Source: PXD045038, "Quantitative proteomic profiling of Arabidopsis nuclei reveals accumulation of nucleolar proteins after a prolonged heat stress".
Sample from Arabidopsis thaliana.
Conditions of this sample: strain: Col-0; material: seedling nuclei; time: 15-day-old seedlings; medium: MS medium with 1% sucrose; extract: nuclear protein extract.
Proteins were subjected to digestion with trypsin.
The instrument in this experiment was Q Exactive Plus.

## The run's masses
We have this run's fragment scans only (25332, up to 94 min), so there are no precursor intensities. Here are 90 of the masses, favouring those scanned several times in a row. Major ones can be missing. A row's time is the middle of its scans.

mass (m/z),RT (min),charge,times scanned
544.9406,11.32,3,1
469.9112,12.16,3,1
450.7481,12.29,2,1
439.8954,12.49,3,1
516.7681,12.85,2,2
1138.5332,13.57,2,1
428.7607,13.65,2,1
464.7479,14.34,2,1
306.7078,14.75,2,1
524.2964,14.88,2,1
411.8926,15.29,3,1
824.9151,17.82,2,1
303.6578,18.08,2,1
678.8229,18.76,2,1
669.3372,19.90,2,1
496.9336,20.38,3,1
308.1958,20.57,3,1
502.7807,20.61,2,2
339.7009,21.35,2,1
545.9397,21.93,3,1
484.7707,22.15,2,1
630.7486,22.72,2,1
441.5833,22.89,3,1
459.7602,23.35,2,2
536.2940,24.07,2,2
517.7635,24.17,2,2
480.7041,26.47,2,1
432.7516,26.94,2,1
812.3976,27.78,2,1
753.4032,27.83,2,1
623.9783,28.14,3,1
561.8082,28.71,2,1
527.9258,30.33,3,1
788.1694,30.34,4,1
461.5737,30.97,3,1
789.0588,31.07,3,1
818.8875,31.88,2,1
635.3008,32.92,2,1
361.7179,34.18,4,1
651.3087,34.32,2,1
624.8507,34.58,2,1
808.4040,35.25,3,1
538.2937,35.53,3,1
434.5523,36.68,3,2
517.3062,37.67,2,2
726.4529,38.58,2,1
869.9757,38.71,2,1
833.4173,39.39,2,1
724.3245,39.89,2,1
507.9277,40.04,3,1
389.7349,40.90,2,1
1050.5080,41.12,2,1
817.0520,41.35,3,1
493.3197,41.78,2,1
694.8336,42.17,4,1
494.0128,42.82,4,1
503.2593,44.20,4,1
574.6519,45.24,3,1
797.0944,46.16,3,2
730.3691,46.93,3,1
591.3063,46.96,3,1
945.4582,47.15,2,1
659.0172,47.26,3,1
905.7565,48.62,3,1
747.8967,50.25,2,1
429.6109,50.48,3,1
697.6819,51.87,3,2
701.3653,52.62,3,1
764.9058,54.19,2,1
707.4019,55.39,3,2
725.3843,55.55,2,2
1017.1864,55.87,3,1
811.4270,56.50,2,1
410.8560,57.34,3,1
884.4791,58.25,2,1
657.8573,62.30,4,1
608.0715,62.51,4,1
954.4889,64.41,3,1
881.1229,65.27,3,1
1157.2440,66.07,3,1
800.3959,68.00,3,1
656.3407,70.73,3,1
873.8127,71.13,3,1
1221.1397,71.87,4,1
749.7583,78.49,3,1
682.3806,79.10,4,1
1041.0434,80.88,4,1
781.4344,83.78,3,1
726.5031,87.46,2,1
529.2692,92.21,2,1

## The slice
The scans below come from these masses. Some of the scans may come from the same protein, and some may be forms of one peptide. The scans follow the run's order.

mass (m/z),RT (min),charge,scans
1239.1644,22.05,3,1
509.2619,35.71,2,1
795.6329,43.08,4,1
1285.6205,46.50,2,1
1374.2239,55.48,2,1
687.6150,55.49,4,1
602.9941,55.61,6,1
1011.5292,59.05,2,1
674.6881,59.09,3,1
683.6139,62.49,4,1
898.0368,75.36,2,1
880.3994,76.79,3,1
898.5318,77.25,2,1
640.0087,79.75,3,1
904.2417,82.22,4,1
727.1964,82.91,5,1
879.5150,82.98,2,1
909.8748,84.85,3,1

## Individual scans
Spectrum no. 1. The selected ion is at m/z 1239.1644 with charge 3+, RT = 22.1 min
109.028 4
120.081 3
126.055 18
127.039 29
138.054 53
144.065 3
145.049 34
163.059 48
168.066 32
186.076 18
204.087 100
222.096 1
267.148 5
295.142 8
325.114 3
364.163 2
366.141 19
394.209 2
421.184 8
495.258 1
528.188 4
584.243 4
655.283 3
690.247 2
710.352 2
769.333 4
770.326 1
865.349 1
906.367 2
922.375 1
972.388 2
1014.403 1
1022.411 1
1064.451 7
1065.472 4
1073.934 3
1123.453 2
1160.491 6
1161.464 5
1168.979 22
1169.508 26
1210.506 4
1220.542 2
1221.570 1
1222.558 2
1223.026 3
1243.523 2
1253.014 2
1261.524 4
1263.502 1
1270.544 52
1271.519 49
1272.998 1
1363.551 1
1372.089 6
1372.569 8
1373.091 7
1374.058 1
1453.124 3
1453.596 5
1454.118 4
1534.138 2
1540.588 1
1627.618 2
Sequence: no peptide assigned

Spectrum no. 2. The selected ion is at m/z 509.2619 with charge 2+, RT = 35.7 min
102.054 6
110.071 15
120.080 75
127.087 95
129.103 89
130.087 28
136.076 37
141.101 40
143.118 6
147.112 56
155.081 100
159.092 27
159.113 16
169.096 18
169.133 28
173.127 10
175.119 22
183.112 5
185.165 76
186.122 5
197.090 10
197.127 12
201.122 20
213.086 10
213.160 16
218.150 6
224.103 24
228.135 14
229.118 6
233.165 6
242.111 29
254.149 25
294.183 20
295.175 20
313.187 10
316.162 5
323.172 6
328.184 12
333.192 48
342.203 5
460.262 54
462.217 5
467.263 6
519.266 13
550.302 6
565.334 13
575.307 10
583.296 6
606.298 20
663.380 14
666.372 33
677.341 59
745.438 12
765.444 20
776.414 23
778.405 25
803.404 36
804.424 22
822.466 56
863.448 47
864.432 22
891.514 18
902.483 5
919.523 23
Sequence: GPSVASWWK
Confidence: 0.99
From: Protein EXORDIUM-like 4 (EXL4, Q9FY71)
Annotated peaks:
* 155.08 = b2
* 127.09 = a2
* 129.10 = y1-H2O
* 677.34 = y5
* 147.11 = y1
* 333.19 = y2
* 863.45 = y7
* 242.11 = b3
* 130.09 = y1-NH3
* 159.09 = imm W
* 224.10 = b3-H2O
* 776.41 = y6
* 606.30 = y4
* 519.27 = y3
* 323.17 = b4-H2O
* 316.16 = y2-NH3

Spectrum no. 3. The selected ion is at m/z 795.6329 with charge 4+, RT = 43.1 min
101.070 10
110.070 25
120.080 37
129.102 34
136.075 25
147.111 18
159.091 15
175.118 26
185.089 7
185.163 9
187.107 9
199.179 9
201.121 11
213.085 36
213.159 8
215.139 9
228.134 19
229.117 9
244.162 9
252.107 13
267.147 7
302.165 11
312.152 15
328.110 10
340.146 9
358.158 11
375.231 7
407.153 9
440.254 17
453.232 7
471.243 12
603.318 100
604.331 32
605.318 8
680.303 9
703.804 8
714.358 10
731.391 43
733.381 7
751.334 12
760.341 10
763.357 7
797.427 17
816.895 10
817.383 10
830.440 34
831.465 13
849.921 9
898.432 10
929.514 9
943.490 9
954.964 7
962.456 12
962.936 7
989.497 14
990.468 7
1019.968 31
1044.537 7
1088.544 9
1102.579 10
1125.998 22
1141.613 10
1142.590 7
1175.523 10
Sequence: HNTEKAQEEMAHLLYGADPDVVQPMTVR
Confidence: 0.99
From: GDSL esterase/lipase ESM1 (ESM1, Q9LJG3)
Annotated peaks:
* 603.32 = y5
* 731.39 = y6
* 213.09 = int. DP
* 830.44 = y7
* 1019.97 = b18^2+
* 175.12 = y1
* 136.08 = imm Y
* 110.07 = imm H
* 1126.00 = b20^2+
* 228.13 = int. VQ
* 312.15 = int. PDV
* 252.11 = b2
* 751.33 = b13-H2O^2+
* 962.46 = b17^2+
* 302.17 = y5^2+
* 201.12 = int. TV
* 714.36 = y6-NH3
* 1141.61 = y10
* 101.07 = imm Q
* 816.90 = b14^2+
* 328.11 = int. DPD
* 898.43 = b15^2+
* 760.34 = b13^2+
* 1175.52 = b21^2+
* 407.15 = int. YGAD
* 680.30 = b18^3+
* 929.51 = y8
* 703.80 = b12^2+
* 185.09 = int. DP-CO
* 1044.54 = y9
* 375.23 = y3

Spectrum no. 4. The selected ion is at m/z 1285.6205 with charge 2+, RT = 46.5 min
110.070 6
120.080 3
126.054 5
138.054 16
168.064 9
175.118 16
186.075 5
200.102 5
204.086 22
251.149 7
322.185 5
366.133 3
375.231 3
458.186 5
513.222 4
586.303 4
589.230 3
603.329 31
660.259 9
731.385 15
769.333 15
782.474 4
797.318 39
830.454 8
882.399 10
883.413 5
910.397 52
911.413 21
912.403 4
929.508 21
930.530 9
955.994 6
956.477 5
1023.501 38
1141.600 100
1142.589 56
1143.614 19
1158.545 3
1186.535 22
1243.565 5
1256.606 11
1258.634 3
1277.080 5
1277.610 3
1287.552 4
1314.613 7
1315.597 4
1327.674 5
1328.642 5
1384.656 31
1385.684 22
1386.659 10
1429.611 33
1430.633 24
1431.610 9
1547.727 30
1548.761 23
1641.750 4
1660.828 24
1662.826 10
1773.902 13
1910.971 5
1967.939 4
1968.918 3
Against scan 3, this peptide measures about 609.28 Da lighter. Shared peaks include scan 3's y1, y3, y5, y6, y7, y8 and y10.
Sequence: AQEEMAHLLYGADPDVVQPMTVR
Confidence: 0.99
From: GDSL esterase/lipase ESM1 (ESM1, Q9LJG3)
Annotated peaks:
* 1141.60 = y10
* 910.40 = b8
* 797.32 = b7
* 1023.50 = b9
* 603.33 = y5
* 1547.73 = y14
* 1660.83 = y15
* 1186.54 = b10
* 911.41 = b17-H2O^2+
* 929.51 = y8
* 175.12 = y1
* 731.39 = y6
* 1773.90 = y16
* 1256.61 = y11
* 660.26 = b6
* 830.45 = y7
* 251.15 = int. HL
* 1314.61 = b12
* 955.99 = y17^2+
* 110.07 = imm H
* 1910.97 = y17
* 1243.57 = b11
* 458.19 = b4
* 1327.67 = y12
* 200.10 = b2
* 322.19 = int. AHL
* 1641.75 = b15
* 586.30 = y5-NH3
* 1967.94 = b18
* 589.23 = b5
* 375.23 = y3

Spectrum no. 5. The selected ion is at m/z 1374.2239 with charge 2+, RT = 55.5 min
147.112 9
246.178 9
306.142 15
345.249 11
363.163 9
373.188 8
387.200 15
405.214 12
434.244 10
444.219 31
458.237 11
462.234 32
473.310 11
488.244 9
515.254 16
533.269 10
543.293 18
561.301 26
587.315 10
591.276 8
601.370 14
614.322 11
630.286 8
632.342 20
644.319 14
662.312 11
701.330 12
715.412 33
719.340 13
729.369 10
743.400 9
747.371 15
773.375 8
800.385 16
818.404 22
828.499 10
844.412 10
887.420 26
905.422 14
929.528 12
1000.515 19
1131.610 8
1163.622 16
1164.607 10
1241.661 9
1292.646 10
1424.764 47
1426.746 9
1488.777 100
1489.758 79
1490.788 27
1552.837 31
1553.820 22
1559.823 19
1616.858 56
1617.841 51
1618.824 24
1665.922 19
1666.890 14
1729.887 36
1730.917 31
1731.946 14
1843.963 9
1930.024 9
Sequence: GVSFAVADASILGAPVESM(+15.99)TLNQQVVK
Confidence: 0.99
From: GDSL esterase/lipase ESM1 (ESM1, Q9LJG3)
Annotated peaks:
* 1488.78 = y13
* 1616.86 = y15
* 1729.89 = y16
* 715.41 = y6
* 462.23 = b5
* 444.22 = b5-H2O
* 1552.84 = y15-CH4SO
* 561.30 = b6
* 887.42 = b10-H2O
* 818.40 = b9
* 632.34 = b7
* 1665.92 = y16-CH4SO
* 1000.52 = b11-H2O
* 1559.82 = y14
* 543.29 = b6-H2O
* 800.39 = b9-H2O
* 1163.62 = y10
* 747.37 = b8
* 601.37 = y5
* 905.42 = b10
* 405.21 = int. VSFA
* 929.53 = y8
* 345.25 = y3
* 473.31 = y4
* 614.32 = b7-H2O
* 434.24 = a5
* 1292.65 = y11
* 828.50 = y7
* 729.37 = b8-H2O
* 147.11 = y1
* 1930.02 = y18
* 246.18 = y2
* 1241.66 = b14-H2O
* 373.19 = b4-H2O
* 1131.61 = b12

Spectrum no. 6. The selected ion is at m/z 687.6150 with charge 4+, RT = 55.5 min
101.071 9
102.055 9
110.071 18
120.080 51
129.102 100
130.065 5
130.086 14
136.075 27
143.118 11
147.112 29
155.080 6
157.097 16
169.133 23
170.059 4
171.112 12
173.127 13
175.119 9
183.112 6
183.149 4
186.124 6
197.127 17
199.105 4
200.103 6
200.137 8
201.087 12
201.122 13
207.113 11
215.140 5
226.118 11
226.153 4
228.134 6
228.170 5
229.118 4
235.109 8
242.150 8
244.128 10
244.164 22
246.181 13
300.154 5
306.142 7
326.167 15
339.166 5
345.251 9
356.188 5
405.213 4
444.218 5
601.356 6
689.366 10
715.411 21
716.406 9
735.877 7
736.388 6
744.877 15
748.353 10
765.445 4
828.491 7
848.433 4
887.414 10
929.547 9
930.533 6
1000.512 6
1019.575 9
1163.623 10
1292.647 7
Same neutral mass as scan 5, at another charge and at about the same time. Shared peaks include scan 5's y2, y3, y5, y6, y7, y8, y10 and y11.
Sequence: GVSFAVADASILGAPVESM(+15.99)TLNQQVVK
Confidence: 0.90
From: GDSL esterase/lipase ESM1 (ESM1, Q9LJG3)
Annotated peaks:
* 129.10 = a2
* 120.08 = imm F
* 147.11 = y1
* 169.13 = int. PV-CO
* 715.41 = y6
* 197.13 = int. PV
* 157.10 = b2
* 744.88 = y13^2+
* 130.09 = y1-NH3
* 246.18 = y2
* 201.12 = int. SI
* 173.13 = y3^2+
* 171.11 = int. AV
* 226.12 = b3-H2O
* 143.12 = int. AV-CO
* 207.11 = int. SF-CO
* 887.41 = b10-H2O
* 1163.62 = y10
* 244.13 = b3
* 102.06 = imm E
* 101.07 = imm Q
* 345.25 = y3
* 929.55 = y8
* 235.11 = int. SF
* 200.14 = int. LN-CO
* 242.15 = int. AVA
* 306.14 = int. SFA
* 828.49 = y7
* 735.88 = y13-H2O^2+
* 1292.65 = y11
* 736.39 = y13-NH3^2+
* 228.13 = int. LN
* 183.11 = int. SI-H2O
* 601.36 = y5
* 1000.51 = b11-H2O
* 215.14 = int. TL
* 444.22 = b5-H2O
* 228.17 = y2-H2O
* 405.21 = int. VSFA
* 229.12 = int. VE

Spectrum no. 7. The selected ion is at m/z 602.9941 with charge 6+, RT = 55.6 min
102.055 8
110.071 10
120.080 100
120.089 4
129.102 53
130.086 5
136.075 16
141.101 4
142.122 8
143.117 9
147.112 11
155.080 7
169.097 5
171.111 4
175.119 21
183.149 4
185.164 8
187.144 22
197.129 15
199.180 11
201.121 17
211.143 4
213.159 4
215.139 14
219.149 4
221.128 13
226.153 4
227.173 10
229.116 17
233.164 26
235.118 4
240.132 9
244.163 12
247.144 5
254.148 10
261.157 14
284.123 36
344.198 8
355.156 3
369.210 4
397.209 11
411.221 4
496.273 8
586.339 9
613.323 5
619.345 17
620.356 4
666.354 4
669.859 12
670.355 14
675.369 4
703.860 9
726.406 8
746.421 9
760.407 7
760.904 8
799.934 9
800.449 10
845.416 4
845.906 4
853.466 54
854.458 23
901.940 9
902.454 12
Sequence: ITFPEKGNEHPGVIPADLVFIIDEKPHPVFTR
Confidence: 0.90
From: hypothetical protein (At4g28480, A0A178V4Q1)
Annotated peaks:
* 120.08 = imm F
* 853.47 = y7
* 284.12 = int. PAD
* 233.16 = int. FI-CO
* 187.14 = a2
* 175.12 = y1
* 201.12 = int. DL-CO
* 619.35 = y5
* 229.12 = int. DL
* 197.13 = b2-H2O
* 670.36 = y11^2+ 13C
* 261.16 = int. FI
* 215.14 = b2
* 669.86 = y11^2+
* 397.21 = int. IPAD
* 110.07 = imm H
* 254.15 = int. PGV
* 799.93 = y13^2+
* 901.94 = b17^2+
* 703.86 = b13^2+
* 760.90 = b14^2+ 13C
* 102.06 = imm E
* 344.20 = b3-H2O
* 185.16 = int. VI-CO
* 726.41 = y12^2+
* 496.27 = int. PADLV
* 155.08 = int. PG
* 760.41 = b14^2+
* 247.14 = int. VF
* 613.32 = y10^2+
* 169.10 = int. PA
* 235.12 = int. HP
* 219.15 = int. VF-CO
* 226.15 = int. KP
* 213.16 = int. VI
* 183.15 = int. IP-CO
* 211.14 = int. IP
* 141.10 = int. PA-CO
* 666.35 = y17^3+

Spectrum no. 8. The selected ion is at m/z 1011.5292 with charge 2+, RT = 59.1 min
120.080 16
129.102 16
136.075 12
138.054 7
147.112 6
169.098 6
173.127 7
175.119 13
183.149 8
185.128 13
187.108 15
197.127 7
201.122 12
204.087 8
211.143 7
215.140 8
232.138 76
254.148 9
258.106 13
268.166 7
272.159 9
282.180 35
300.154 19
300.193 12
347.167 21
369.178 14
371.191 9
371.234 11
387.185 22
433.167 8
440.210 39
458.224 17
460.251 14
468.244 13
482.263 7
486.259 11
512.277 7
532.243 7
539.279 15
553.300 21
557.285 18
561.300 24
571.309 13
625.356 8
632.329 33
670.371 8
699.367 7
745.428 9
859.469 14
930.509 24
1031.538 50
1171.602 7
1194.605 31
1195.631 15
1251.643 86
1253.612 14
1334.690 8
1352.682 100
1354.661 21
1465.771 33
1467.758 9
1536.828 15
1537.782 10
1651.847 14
Sequence: VSLADALTGYTANIATLDGR
Confidence: 0.99
From: hypothetical protein (At4g28480, A0A178V4Q1)
Annotated peaks:
* 1352.68 = y13
* 1251.64 = y12
* 232.14 = y2
* 1031.54 = y10
* 282.18 = b3-H2O
* 1465.77 = y14
* 632.33 = y6
* 1194.61 = y11
* 561.30 = y5
* 930.51 = y9
* 347.17 = y3
* 300.15 = int. LAD
* 557.29 = b6
* 539.28 = b6-H2O
* 187.11 = b2
* 1536.83 = y15
* 859.47 = y8
* 1651.85 = y16
* 460.25 = y4
* 175.12 = y1
* 185.13 = int. LA
* 468.24 = b5-H2O
* 136.08 = imm Y
* 300.19 = b3
* 486.26 = b5
* 371.23 = b4
* 745.43 = y7
* 371.19 = int. LADA
* 254.15 = int. SLA-H2O
* 272.16 = int. SLA
* 670.37 = b7
* 215.14 = int. LT
* 1334.69 = y13-H2O
* 197.13 = int. LT-H2O
* 169.10 = b2-H2O

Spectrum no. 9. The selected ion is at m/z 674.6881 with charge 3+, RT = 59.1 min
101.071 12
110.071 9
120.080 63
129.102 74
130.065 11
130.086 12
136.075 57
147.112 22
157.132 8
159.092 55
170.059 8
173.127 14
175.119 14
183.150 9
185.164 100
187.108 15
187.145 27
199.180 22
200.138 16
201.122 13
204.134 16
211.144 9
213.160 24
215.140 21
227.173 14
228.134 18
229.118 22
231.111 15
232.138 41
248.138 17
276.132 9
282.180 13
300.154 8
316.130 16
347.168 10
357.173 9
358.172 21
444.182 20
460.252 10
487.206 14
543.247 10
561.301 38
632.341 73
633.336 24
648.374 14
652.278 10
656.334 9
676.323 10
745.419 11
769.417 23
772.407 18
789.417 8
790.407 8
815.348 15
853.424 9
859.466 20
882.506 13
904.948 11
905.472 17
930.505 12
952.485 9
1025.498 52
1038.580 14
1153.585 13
The same neutral mass as scan 8, in a different charge state and at about the same time. Recurring here: that scan's y2, y3, y4, y5, y6, y7, y8 and y9.
Sequence: VSLADALTGYTANIATLDGR
Confidence: 0.99
From: hypothetical protein (At4g28480, A0A178V4Q1)
Annotated peaks:
* 632.34 = y6
* 136.08 = imm Y
* 232.14 = y2
* 561.30 = y5
* 859.47 = y8
* 187.11 = b2
* 175.12 = y1
* 282.18 = b3-H2O
* 930.51 = y9
* 745.42 = y7
* 347.17 = y3
* 460.25 = y4
* 853.42 = y17-NH3^2+
* 300.15 = int. LAD

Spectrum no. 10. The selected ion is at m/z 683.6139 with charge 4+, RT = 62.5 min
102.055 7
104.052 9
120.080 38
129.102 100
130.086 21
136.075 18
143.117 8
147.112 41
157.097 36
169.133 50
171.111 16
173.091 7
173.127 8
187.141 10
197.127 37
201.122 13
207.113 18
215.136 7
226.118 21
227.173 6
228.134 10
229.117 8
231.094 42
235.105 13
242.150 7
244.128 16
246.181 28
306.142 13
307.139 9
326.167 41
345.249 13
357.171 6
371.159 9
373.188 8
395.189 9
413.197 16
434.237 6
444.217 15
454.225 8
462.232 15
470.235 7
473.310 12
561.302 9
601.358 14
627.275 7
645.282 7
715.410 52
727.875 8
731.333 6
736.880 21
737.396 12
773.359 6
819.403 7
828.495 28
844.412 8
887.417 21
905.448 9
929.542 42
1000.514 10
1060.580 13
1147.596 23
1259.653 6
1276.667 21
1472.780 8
Compared with scan 6, the neutral mass is about 16.00 Da lighter. The peaks in common include scan 6's y1, y2, y3, y3^2+, y5, y6, y7 and y8. Shifted by that mass, divided by the ion's charge: that scan's y10 to 1147.60, y11 to 1276.67, y13^2+ to 736.88.
Sequence: GVSFAVADASILGAPVESMTLNQQVVK
Confidence: 0.99
From: GDSL esterase/lipase ESM1 (ESM1, Q9LJG3)
Annotated peaks:
* 129.10 = a2
* 715.41 = y6
* 169.13 = int. PV-CO
* 929.54 = y8
* 147.11 = y1
* 120.08 = imm F
* 197.13 = int. PV
* 157.10 = b2
* 246.18 = y2
* 828.50 = y7
* 1147.60 = y10
* 887.42 = b10-H2O
* 736.88 = y13^2+
* 130.09 = y1-NH3
* 1276.67 = y11
* 226.12 = b3-H2O
* 244.13 = b3
* 171.11 = int. AV
* 462.23 = b5
* 444.22 = b5-H2O
* 601.36 = y5
* 306.14 = int. SFA
* 201.12 = int. SI
* 1060.58 = y9
* 345.25 = y3
* 473.31 = y4
* 228.13 = int. LN
* 1000.51 = b11-H2O
* 561.30 = b6
* 905.45 = b10
* 104.05 = imm M
* 143.12 = int. AV-CO
* 1472.78 = y13
* 727.88 = y13-H2O^2+
* 373.19 = b4-H2O
* 229.12 = int. VE
* 173.13 = y3^2+
* 242.15 = int. AVA
* 470.24 = int. NQQV
* 102.06 = imm E
* 1259.65 = b14
* 434.24 = a5

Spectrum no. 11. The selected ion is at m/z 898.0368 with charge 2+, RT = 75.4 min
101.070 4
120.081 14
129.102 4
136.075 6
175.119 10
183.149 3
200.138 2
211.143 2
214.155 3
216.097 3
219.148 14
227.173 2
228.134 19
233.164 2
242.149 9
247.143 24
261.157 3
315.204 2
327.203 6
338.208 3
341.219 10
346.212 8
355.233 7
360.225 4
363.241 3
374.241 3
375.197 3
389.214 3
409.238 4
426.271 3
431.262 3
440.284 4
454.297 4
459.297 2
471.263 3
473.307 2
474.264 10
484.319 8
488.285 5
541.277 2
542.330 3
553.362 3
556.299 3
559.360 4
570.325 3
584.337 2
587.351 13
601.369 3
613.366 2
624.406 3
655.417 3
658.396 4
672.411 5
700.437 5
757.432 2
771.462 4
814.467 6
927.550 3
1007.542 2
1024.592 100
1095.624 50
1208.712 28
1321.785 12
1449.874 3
Sequence: FVVQLLAPLGC(+57.02)LPIVR
Confidence: 0.99
From: GDSL esterase/lipase ESM1 (ESM1, Q9LJG3)
Annotated peaks:
* 1024.59 = y9
* 1095.62 = y10
* 1208.71 = y11
* 247.14 = b2
* 228.13 = int. VQ
* 120.08 = imm F
* 219.15 = a2
* 587.35 = b5
* 1321.79 = y12
* 341.22 = int. VQL
* 175.12 = y1
* 474.26 = b4
* 242.15 = int. QL
* 484.32 = y4
* 346.21 = b3
* 355.23 = int. QLL
* 814.47 = y7
* 327.20 = int. VVQ
* 700.44 = b6
* 440.28 = int. VVQL
* 771.46 = b7
* 559.36 = a5
* 101.07 = imm Q
* 454.30 = int. VQLL
* 214.16 = int. QL-CO
* 426.27 = int. QLLA
* 1449.87 = y13
* 183.15 = int. PL-CO
* 927.55 = y8
* 570.33 = b5-NH3
* 757.43 = y6
* 227.17 = int. LL
* 211.14 = int. PL
* 541.28 = int. PLGC(+57.02)L
* 200.14 = int. VQ-CO

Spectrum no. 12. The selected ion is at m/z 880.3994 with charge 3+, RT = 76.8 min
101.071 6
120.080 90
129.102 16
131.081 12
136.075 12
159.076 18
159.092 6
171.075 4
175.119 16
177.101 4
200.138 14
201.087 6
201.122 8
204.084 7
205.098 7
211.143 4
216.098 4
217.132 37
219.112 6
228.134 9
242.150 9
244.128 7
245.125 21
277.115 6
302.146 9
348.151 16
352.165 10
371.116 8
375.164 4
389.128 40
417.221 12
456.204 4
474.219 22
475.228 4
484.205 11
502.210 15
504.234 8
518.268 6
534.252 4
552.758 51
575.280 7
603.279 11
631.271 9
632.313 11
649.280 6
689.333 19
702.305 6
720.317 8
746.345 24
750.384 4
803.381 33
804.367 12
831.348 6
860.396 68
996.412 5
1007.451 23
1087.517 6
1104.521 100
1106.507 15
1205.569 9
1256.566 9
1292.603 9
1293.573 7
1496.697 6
Sequence: SADDIFAEFFGFSTPFGGGGGGTGGQR
Confidence: 0.99
From: hypothetical protein (At4g28480, A0A178V4Q1)
Annotated peaks:
* 1104.52 = y13
* 120.08 = imm F
* 860.40 = y11
* 552.76 = y13^2+
* 389.13 = b4
* 803.38 = y10
* 746.35 = y9
* 1007.45 = y12
* 474.22 = a5
* 689.33 = y8
* 159.08 = b2
* 175.12 = y1
* 502.21 = b5
* 131.08 = a2
* 417.22 = y4
* 484.21 = b5-H2O
* 603.28 = y14^2+
* 632.31 = y7
* 352.17 = int. FFG
* 1292.60 = y15
* 631.27 = b6-H2O
* 1205.57 = y14
* 720.32 = b7
* 504.23 = y12^2+
* 371.12 = b4-H2O
* 205.10 = int. FG
* 575.28 = y6
* 1496.70 = y17
* 201.09 = int. AE
* 649.28 = b6
* 219.11 = int. FA
* 101.07 = imm Q
* 702.31 = b7-H2O
* 831.35 = b8-H2O
* 518.27 = y5
* 996.41 = b9
* 177.10 = int. FG-CO
* 216.10 = int. GGT

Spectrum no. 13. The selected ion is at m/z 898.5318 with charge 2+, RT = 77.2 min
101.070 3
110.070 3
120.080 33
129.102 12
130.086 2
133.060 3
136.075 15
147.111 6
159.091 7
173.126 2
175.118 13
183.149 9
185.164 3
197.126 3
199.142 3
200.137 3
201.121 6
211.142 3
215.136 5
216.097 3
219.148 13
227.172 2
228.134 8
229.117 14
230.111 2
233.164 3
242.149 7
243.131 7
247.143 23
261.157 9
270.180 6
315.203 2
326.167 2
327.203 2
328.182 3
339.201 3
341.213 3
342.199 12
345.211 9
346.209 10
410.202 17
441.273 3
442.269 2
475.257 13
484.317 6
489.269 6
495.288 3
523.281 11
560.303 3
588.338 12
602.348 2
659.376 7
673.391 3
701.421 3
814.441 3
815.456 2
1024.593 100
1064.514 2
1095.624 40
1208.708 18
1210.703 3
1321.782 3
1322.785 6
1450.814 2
Relative to scan 11, this peptide measures about 0.99 Da heavier. The peaks in common include scan 11's b2, b3, y1, y4, y9, y10, y11 and y12. Moved by the same mass: that scan's b4 to 475.26, b5 to 588.34, b6 to 701.42.
Sequence: FVVQ(+0.98)LLAPLGC(+57.02)LPIVR
Confidence: 0.99
From: GDSL esterase/lipase ESM1 (ESM1, Q9LJG3)
Annotated peaks:
* 1024.59 = y9
* 1095.62 = y10
* 120.08 = imm F
* 247.14 = b2
* 1208.71 = y11
* 229.12 = int. VQ(+0.98)
* 475.26 = b4
* 175.12 = y1
* 219.15 = a2
* 588.34 = b5
* 342.20 = int. VQ(+0.98)L
* 346.21 = b3
* 183.15 = int. PL-CO
* 243.13 = int. Q(+0.98)L
* 484.32 = y4
* 201.12 = int. VQ(+0.98)-CO
* 215.14 = int. Q(+0.98)L-CO
* 1321.78 = y12
* 211.14 = int. PL
* 814.44 = y7
* 701.42 = b6
* 199.14 = int. VV
* 339.20 = int. APLG
* 1450.81 = y13
* 227.17 = int. LL

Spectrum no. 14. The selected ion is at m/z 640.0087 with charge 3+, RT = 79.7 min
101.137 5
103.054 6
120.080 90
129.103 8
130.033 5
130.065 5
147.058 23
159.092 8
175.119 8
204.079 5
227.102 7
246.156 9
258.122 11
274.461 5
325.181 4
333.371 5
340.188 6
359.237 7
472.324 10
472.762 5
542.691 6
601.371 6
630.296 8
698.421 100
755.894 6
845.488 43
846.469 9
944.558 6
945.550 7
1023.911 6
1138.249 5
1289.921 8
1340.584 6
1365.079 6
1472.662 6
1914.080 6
Sequence: not identified

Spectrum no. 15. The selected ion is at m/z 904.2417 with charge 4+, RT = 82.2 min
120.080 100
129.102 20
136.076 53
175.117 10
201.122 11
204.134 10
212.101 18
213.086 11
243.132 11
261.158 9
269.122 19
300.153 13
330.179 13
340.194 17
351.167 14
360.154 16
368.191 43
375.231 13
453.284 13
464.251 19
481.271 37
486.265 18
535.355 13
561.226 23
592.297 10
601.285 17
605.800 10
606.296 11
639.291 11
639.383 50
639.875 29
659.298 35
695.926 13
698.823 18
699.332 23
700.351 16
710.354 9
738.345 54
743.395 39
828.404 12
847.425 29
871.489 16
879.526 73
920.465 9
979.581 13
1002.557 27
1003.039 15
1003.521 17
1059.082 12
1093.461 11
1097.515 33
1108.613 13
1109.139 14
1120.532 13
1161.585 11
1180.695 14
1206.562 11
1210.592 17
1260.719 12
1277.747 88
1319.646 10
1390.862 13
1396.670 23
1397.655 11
Sequence: FSD(-18.01)GHIVPDFIADFISIPNGVLPPVLKPGVDISR
Confidence: 0.30
Also possible: FS(-18.01)DGHIVPDFIADFISIPNGVLPPVLKPGVDISR, probability 0.05
From: GDSL esterase/lipase ESM1 (ESM1, Q9LJG3), if the peptide is right
Annotated peaks, assuming the first:
* 120.08 = imm F
* 1277.75 = y12
* 879.53 = y17^2+
* 738.35 = b7
* 639.38 = y12^2+
* 368.19 = int. PNGV
* 743.40 = y7
* 1097.52 = b10
* 1396.67 = b13
* 698.82 = b13^2+
* 1210.59 = b11
* 360.15 = int. PDF
* 871.49 = y8
* 1180.70 = y11
* 300.15 = int. IAD
* 695.93 = y13^2+
* 375.23 = y3
* 979.58 = y19^2+
* 1390.86 = y13
* 1260.72 = y12-NH3
* 213.09 = int. PD
* 639.29 = b6
* 201.12 = int. IS
* 605.80 = b11^2+
* 175.12 = y1
* 261.16 = int. FI

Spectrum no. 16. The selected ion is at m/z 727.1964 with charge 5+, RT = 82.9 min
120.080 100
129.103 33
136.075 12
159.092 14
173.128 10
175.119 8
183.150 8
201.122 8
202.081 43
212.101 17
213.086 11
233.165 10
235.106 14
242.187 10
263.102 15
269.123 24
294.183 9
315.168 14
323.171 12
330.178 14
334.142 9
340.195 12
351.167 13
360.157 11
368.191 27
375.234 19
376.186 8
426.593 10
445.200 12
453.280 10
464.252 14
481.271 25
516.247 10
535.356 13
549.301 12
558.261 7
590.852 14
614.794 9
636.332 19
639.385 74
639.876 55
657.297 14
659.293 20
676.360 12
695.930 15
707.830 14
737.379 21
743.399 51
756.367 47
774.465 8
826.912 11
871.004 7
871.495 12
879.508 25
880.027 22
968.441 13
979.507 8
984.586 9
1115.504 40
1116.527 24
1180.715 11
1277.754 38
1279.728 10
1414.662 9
Sequence: FSDGHIVPDFIADFISIPNGVLPPVLKPGVDISR
Confidence: 0.90
From: GDSL esterase/lipase ESM1 (ESM1, Q9LJG3)
Annotated peaks:
* 120.08 = imm F
* 639.39 = y12^2+
* 743.40 = y7
* 756.37 = b7
* 1115.50 = b10
* 1277.75 = y12
* 368.19 = int. PNGV
* 879.51 = y17^2+
* 269.12 = int. PNG
* 375.23 = y3
* 212.10 = int. PN
* 263.10 = int. DF
* 695.93 = y13^2+
* 657.30 = b6
* 315.17 = y6-NH3^2+
* 590.85 = y11^2+
* 235.11 = b2
* 707.83 = b13^2+
* 968.44 = b9
* 535.36 = int. PPVLK
* 871.50 = y8
* 213.09 = int. PD
* 360.16 = int. PDF
* 1180.72 = y11
* 242.19 = int. LK
* 173.13 = int. IS-CO
* 426.59 = y12^3+
* 614.79 = b11^2+
* 294.18 = int. PPV
* 1414.66 = b13
* 984.59 = y9
* 376.19 = int. DFI
* 201.12 = int. IS
* 175.12 = y1
* 558.26 = b10^2+
* 871.00 = y17-NH3^2+

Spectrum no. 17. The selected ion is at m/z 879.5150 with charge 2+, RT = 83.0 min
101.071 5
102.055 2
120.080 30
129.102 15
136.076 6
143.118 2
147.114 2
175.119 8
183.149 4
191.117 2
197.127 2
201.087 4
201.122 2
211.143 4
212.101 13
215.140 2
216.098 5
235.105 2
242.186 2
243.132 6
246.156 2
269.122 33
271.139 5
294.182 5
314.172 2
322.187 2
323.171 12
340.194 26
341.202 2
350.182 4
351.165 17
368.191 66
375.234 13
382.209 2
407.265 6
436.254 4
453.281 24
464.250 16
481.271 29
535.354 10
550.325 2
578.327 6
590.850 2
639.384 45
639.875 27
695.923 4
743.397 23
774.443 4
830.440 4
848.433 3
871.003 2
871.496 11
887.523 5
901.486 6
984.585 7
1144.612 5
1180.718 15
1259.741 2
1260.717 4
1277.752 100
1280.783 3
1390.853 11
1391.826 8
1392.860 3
Compared with scan 16, this peptide measures about 1873.93 Da lighter. Shared peaks include scan 16's y7, y8, y9, y11, y11^2+, y12, y12^2+ and y13^2+.
Sequence: PNGVLPPVLKPGVDISR
Confidence: 0.99
From: GDSL esterase/lipase ESM1 (ESM1, Q9LJG3)
Annotated peaks:
* 1277.75 = y12
* 368.19 = b4
* 639.38 = y12^2+
* 269.12 = b3
* 481.27 = b5
* 340.19 = a4
* 453.28 = a5
* 743.40 = y7
* 351.17 = b4-NH3
* 464.25 = b5-NH3
* 1180.72 = y11
* 212.10 = b2
* 375.23 = y3
* 1390.85 = y13
* 871.50 = y8
* 535.35 = int. PPVLK
* 175.12 = y1
* 984.59 = y9
* 578.33 = b6
* 407.27 = int. VLPP
* 271.14 = int. NGV
* 294.18 = int. PPV
* 887.52 = b9
* 695.92 = y13^2+
* 1260.72 = y12-NH3
* 350.18 = b4-H2O
* 183.15 = int. LP-CO
* 436.25 = y8^2+
* 211.14 = int. LP
* 774.44 = b8
* 201.12 = int. IS
* 197.13 = int. PV
* 1259.74 = y12-H2O
* 871.00 = precursor-NH3^2+
* 242.19 = int. LK
* 590.85 = y11^2+

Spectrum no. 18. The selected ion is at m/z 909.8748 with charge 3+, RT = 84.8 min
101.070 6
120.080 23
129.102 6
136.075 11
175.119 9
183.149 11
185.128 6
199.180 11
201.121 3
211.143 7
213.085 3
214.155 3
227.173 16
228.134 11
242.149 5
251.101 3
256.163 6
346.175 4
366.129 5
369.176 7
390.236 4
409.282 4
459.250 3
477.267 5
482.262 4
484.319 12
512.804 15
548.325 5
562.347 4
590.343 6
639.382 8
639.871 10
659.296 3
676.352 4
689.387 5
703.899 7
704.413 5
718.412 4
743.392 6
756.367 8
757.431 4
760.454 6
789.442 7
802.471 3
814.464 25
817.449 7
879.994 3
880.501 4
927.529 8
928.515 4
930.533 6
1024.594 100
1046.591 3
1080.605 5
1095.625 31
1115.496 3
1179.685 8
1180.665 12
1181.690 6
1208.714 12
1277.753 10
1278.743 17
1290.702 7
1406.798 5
Relative to scan 11, this peptide measures about 932.54 Da heavier. The peaks in common include that scan's y1, y4, y6, y7, y8, y9, y10 and y11. Shifted by that mass: that scan's b2 to 1179.69 (b11 here), b3 to 1278.74 (b12 here), b4 to 1406.80 (b13 here).
Sequence: LLYSLGASKFVVQLLAPLGC(+57.02)LPIVR
Confidence: 0.99
From: GDSL esterase/lipase ESM1 (ESM1, Q9LJG3)
Annotated peaks:
* 1024.59 = y9
* 1095.63 = y10
* 814.46 = y7
* 120.08 = imm F
* 1278.74 = b12
* 227.17 = b2
* 512.80 = y9^2+
* 1208.71 = y11
* 484.32 = y4
* 183.15 = int. PL-CO
* 136.08 = imm Y
* 228.13 = int. VQ
* 199.18 = a2
* 639.87 = b12^2+
* 175.12 = y1
* 927.53 = y8
* 1179.69 = b11
* 703.90 = b13^2+
* 211.14 = int. PL
* 590.34 = b11^2+
* 101.07 = imm Q
* 185.13 = int. LA
* 760.45 = b14^2+
* 477.27 = b4
* 1080.61 = b10
* 1406.80 = b13
* 242.15 = int. QL
* 548.33 = y10^2+
* 390.24 = b3
* 757.43 = y6
* 718.41 = b7
* 201.12 = int. SL
* 251.10 = int. YS
* 214.16 = int. QL-CO

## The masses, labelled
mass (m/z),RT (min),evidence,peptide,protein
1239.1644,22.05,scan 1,unlabelled,-
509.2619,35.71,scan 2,GPSVASWWK,EXL4
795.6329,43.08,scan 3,HNTEKAQEEMAHLLYGADPDVVQPMTVR,ESM1
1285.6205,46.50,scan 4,AQEEMAHLLYGADPDVVQPMTVR,ESM1
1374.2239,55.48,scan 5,GVSFAVADASILGAPVESM(+15.99)TLNQQVVK,ESM1
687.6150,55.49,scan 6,GVSFAVADASILGAPVESM(+15.99)TLNQQVVK,ESM1
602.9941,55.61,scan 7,ITFPEKGNEHPGVIPADLVFIIDEKPHPVFTR,hypothetical protein (A0A178V4Q1)
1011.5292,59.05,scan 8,VSLADALTGYTANIATLDGR,hypothetical protein (A0A178V4Q1)
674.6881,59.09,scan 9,VSLADALTGYTANIATLDGR,hypothetical protein (A0A178V4Q1)
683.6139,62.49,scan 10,GVSFAVADASILGAPVESMTLNQQVVK,ESM1
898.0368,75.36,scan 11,FVVQLLAPLGC(+57.02)LPIVR,ESM1
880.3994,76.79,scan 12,SADDIFAEFFGFSTPFGGGGGGTGGQR,hypothetical protein (A0A178V4Q1)
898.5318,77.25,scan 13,FVVQ(+0.98)LLAPLGC(+57.02)LPIVR,ESM1
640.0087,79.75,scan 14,unlabelled,-
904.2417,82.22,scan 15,FSD(-18.01)GHIVPDFIADFISIPNGVLPPVLKPGVDISR (only a guess),"ESM1, if the peptide is right"
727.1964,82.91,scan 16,FSDGHIVPDFIADFISIPNGVLPPVLKPGVDISR,ESM1
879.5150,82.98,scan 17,PNGVLPPVLKPGVDISR,ESM1
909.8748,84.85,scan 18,LLYSLGASKFVVQLLAPLGC(+57.02)LPIVR,ESM1

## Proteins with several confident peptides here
- Scans 3, 4, 5, 6, 10, 11, 13, 16, 17 and 18: 7 peptides of GDSL esterase/lipase ESM1 (ESM1, Q9LJG3). These scans cover residues 77-137, 196-220 and 327-354 of its 392 residues. Scan 15 may belong here too.
- Scans 7, 8, 9 and 12: 3 peptides of hypothetical protein (At4g28480, A0A178V4Q1). These scans cover residues 106-132, 227-258 and 269-288 of its 348 residues.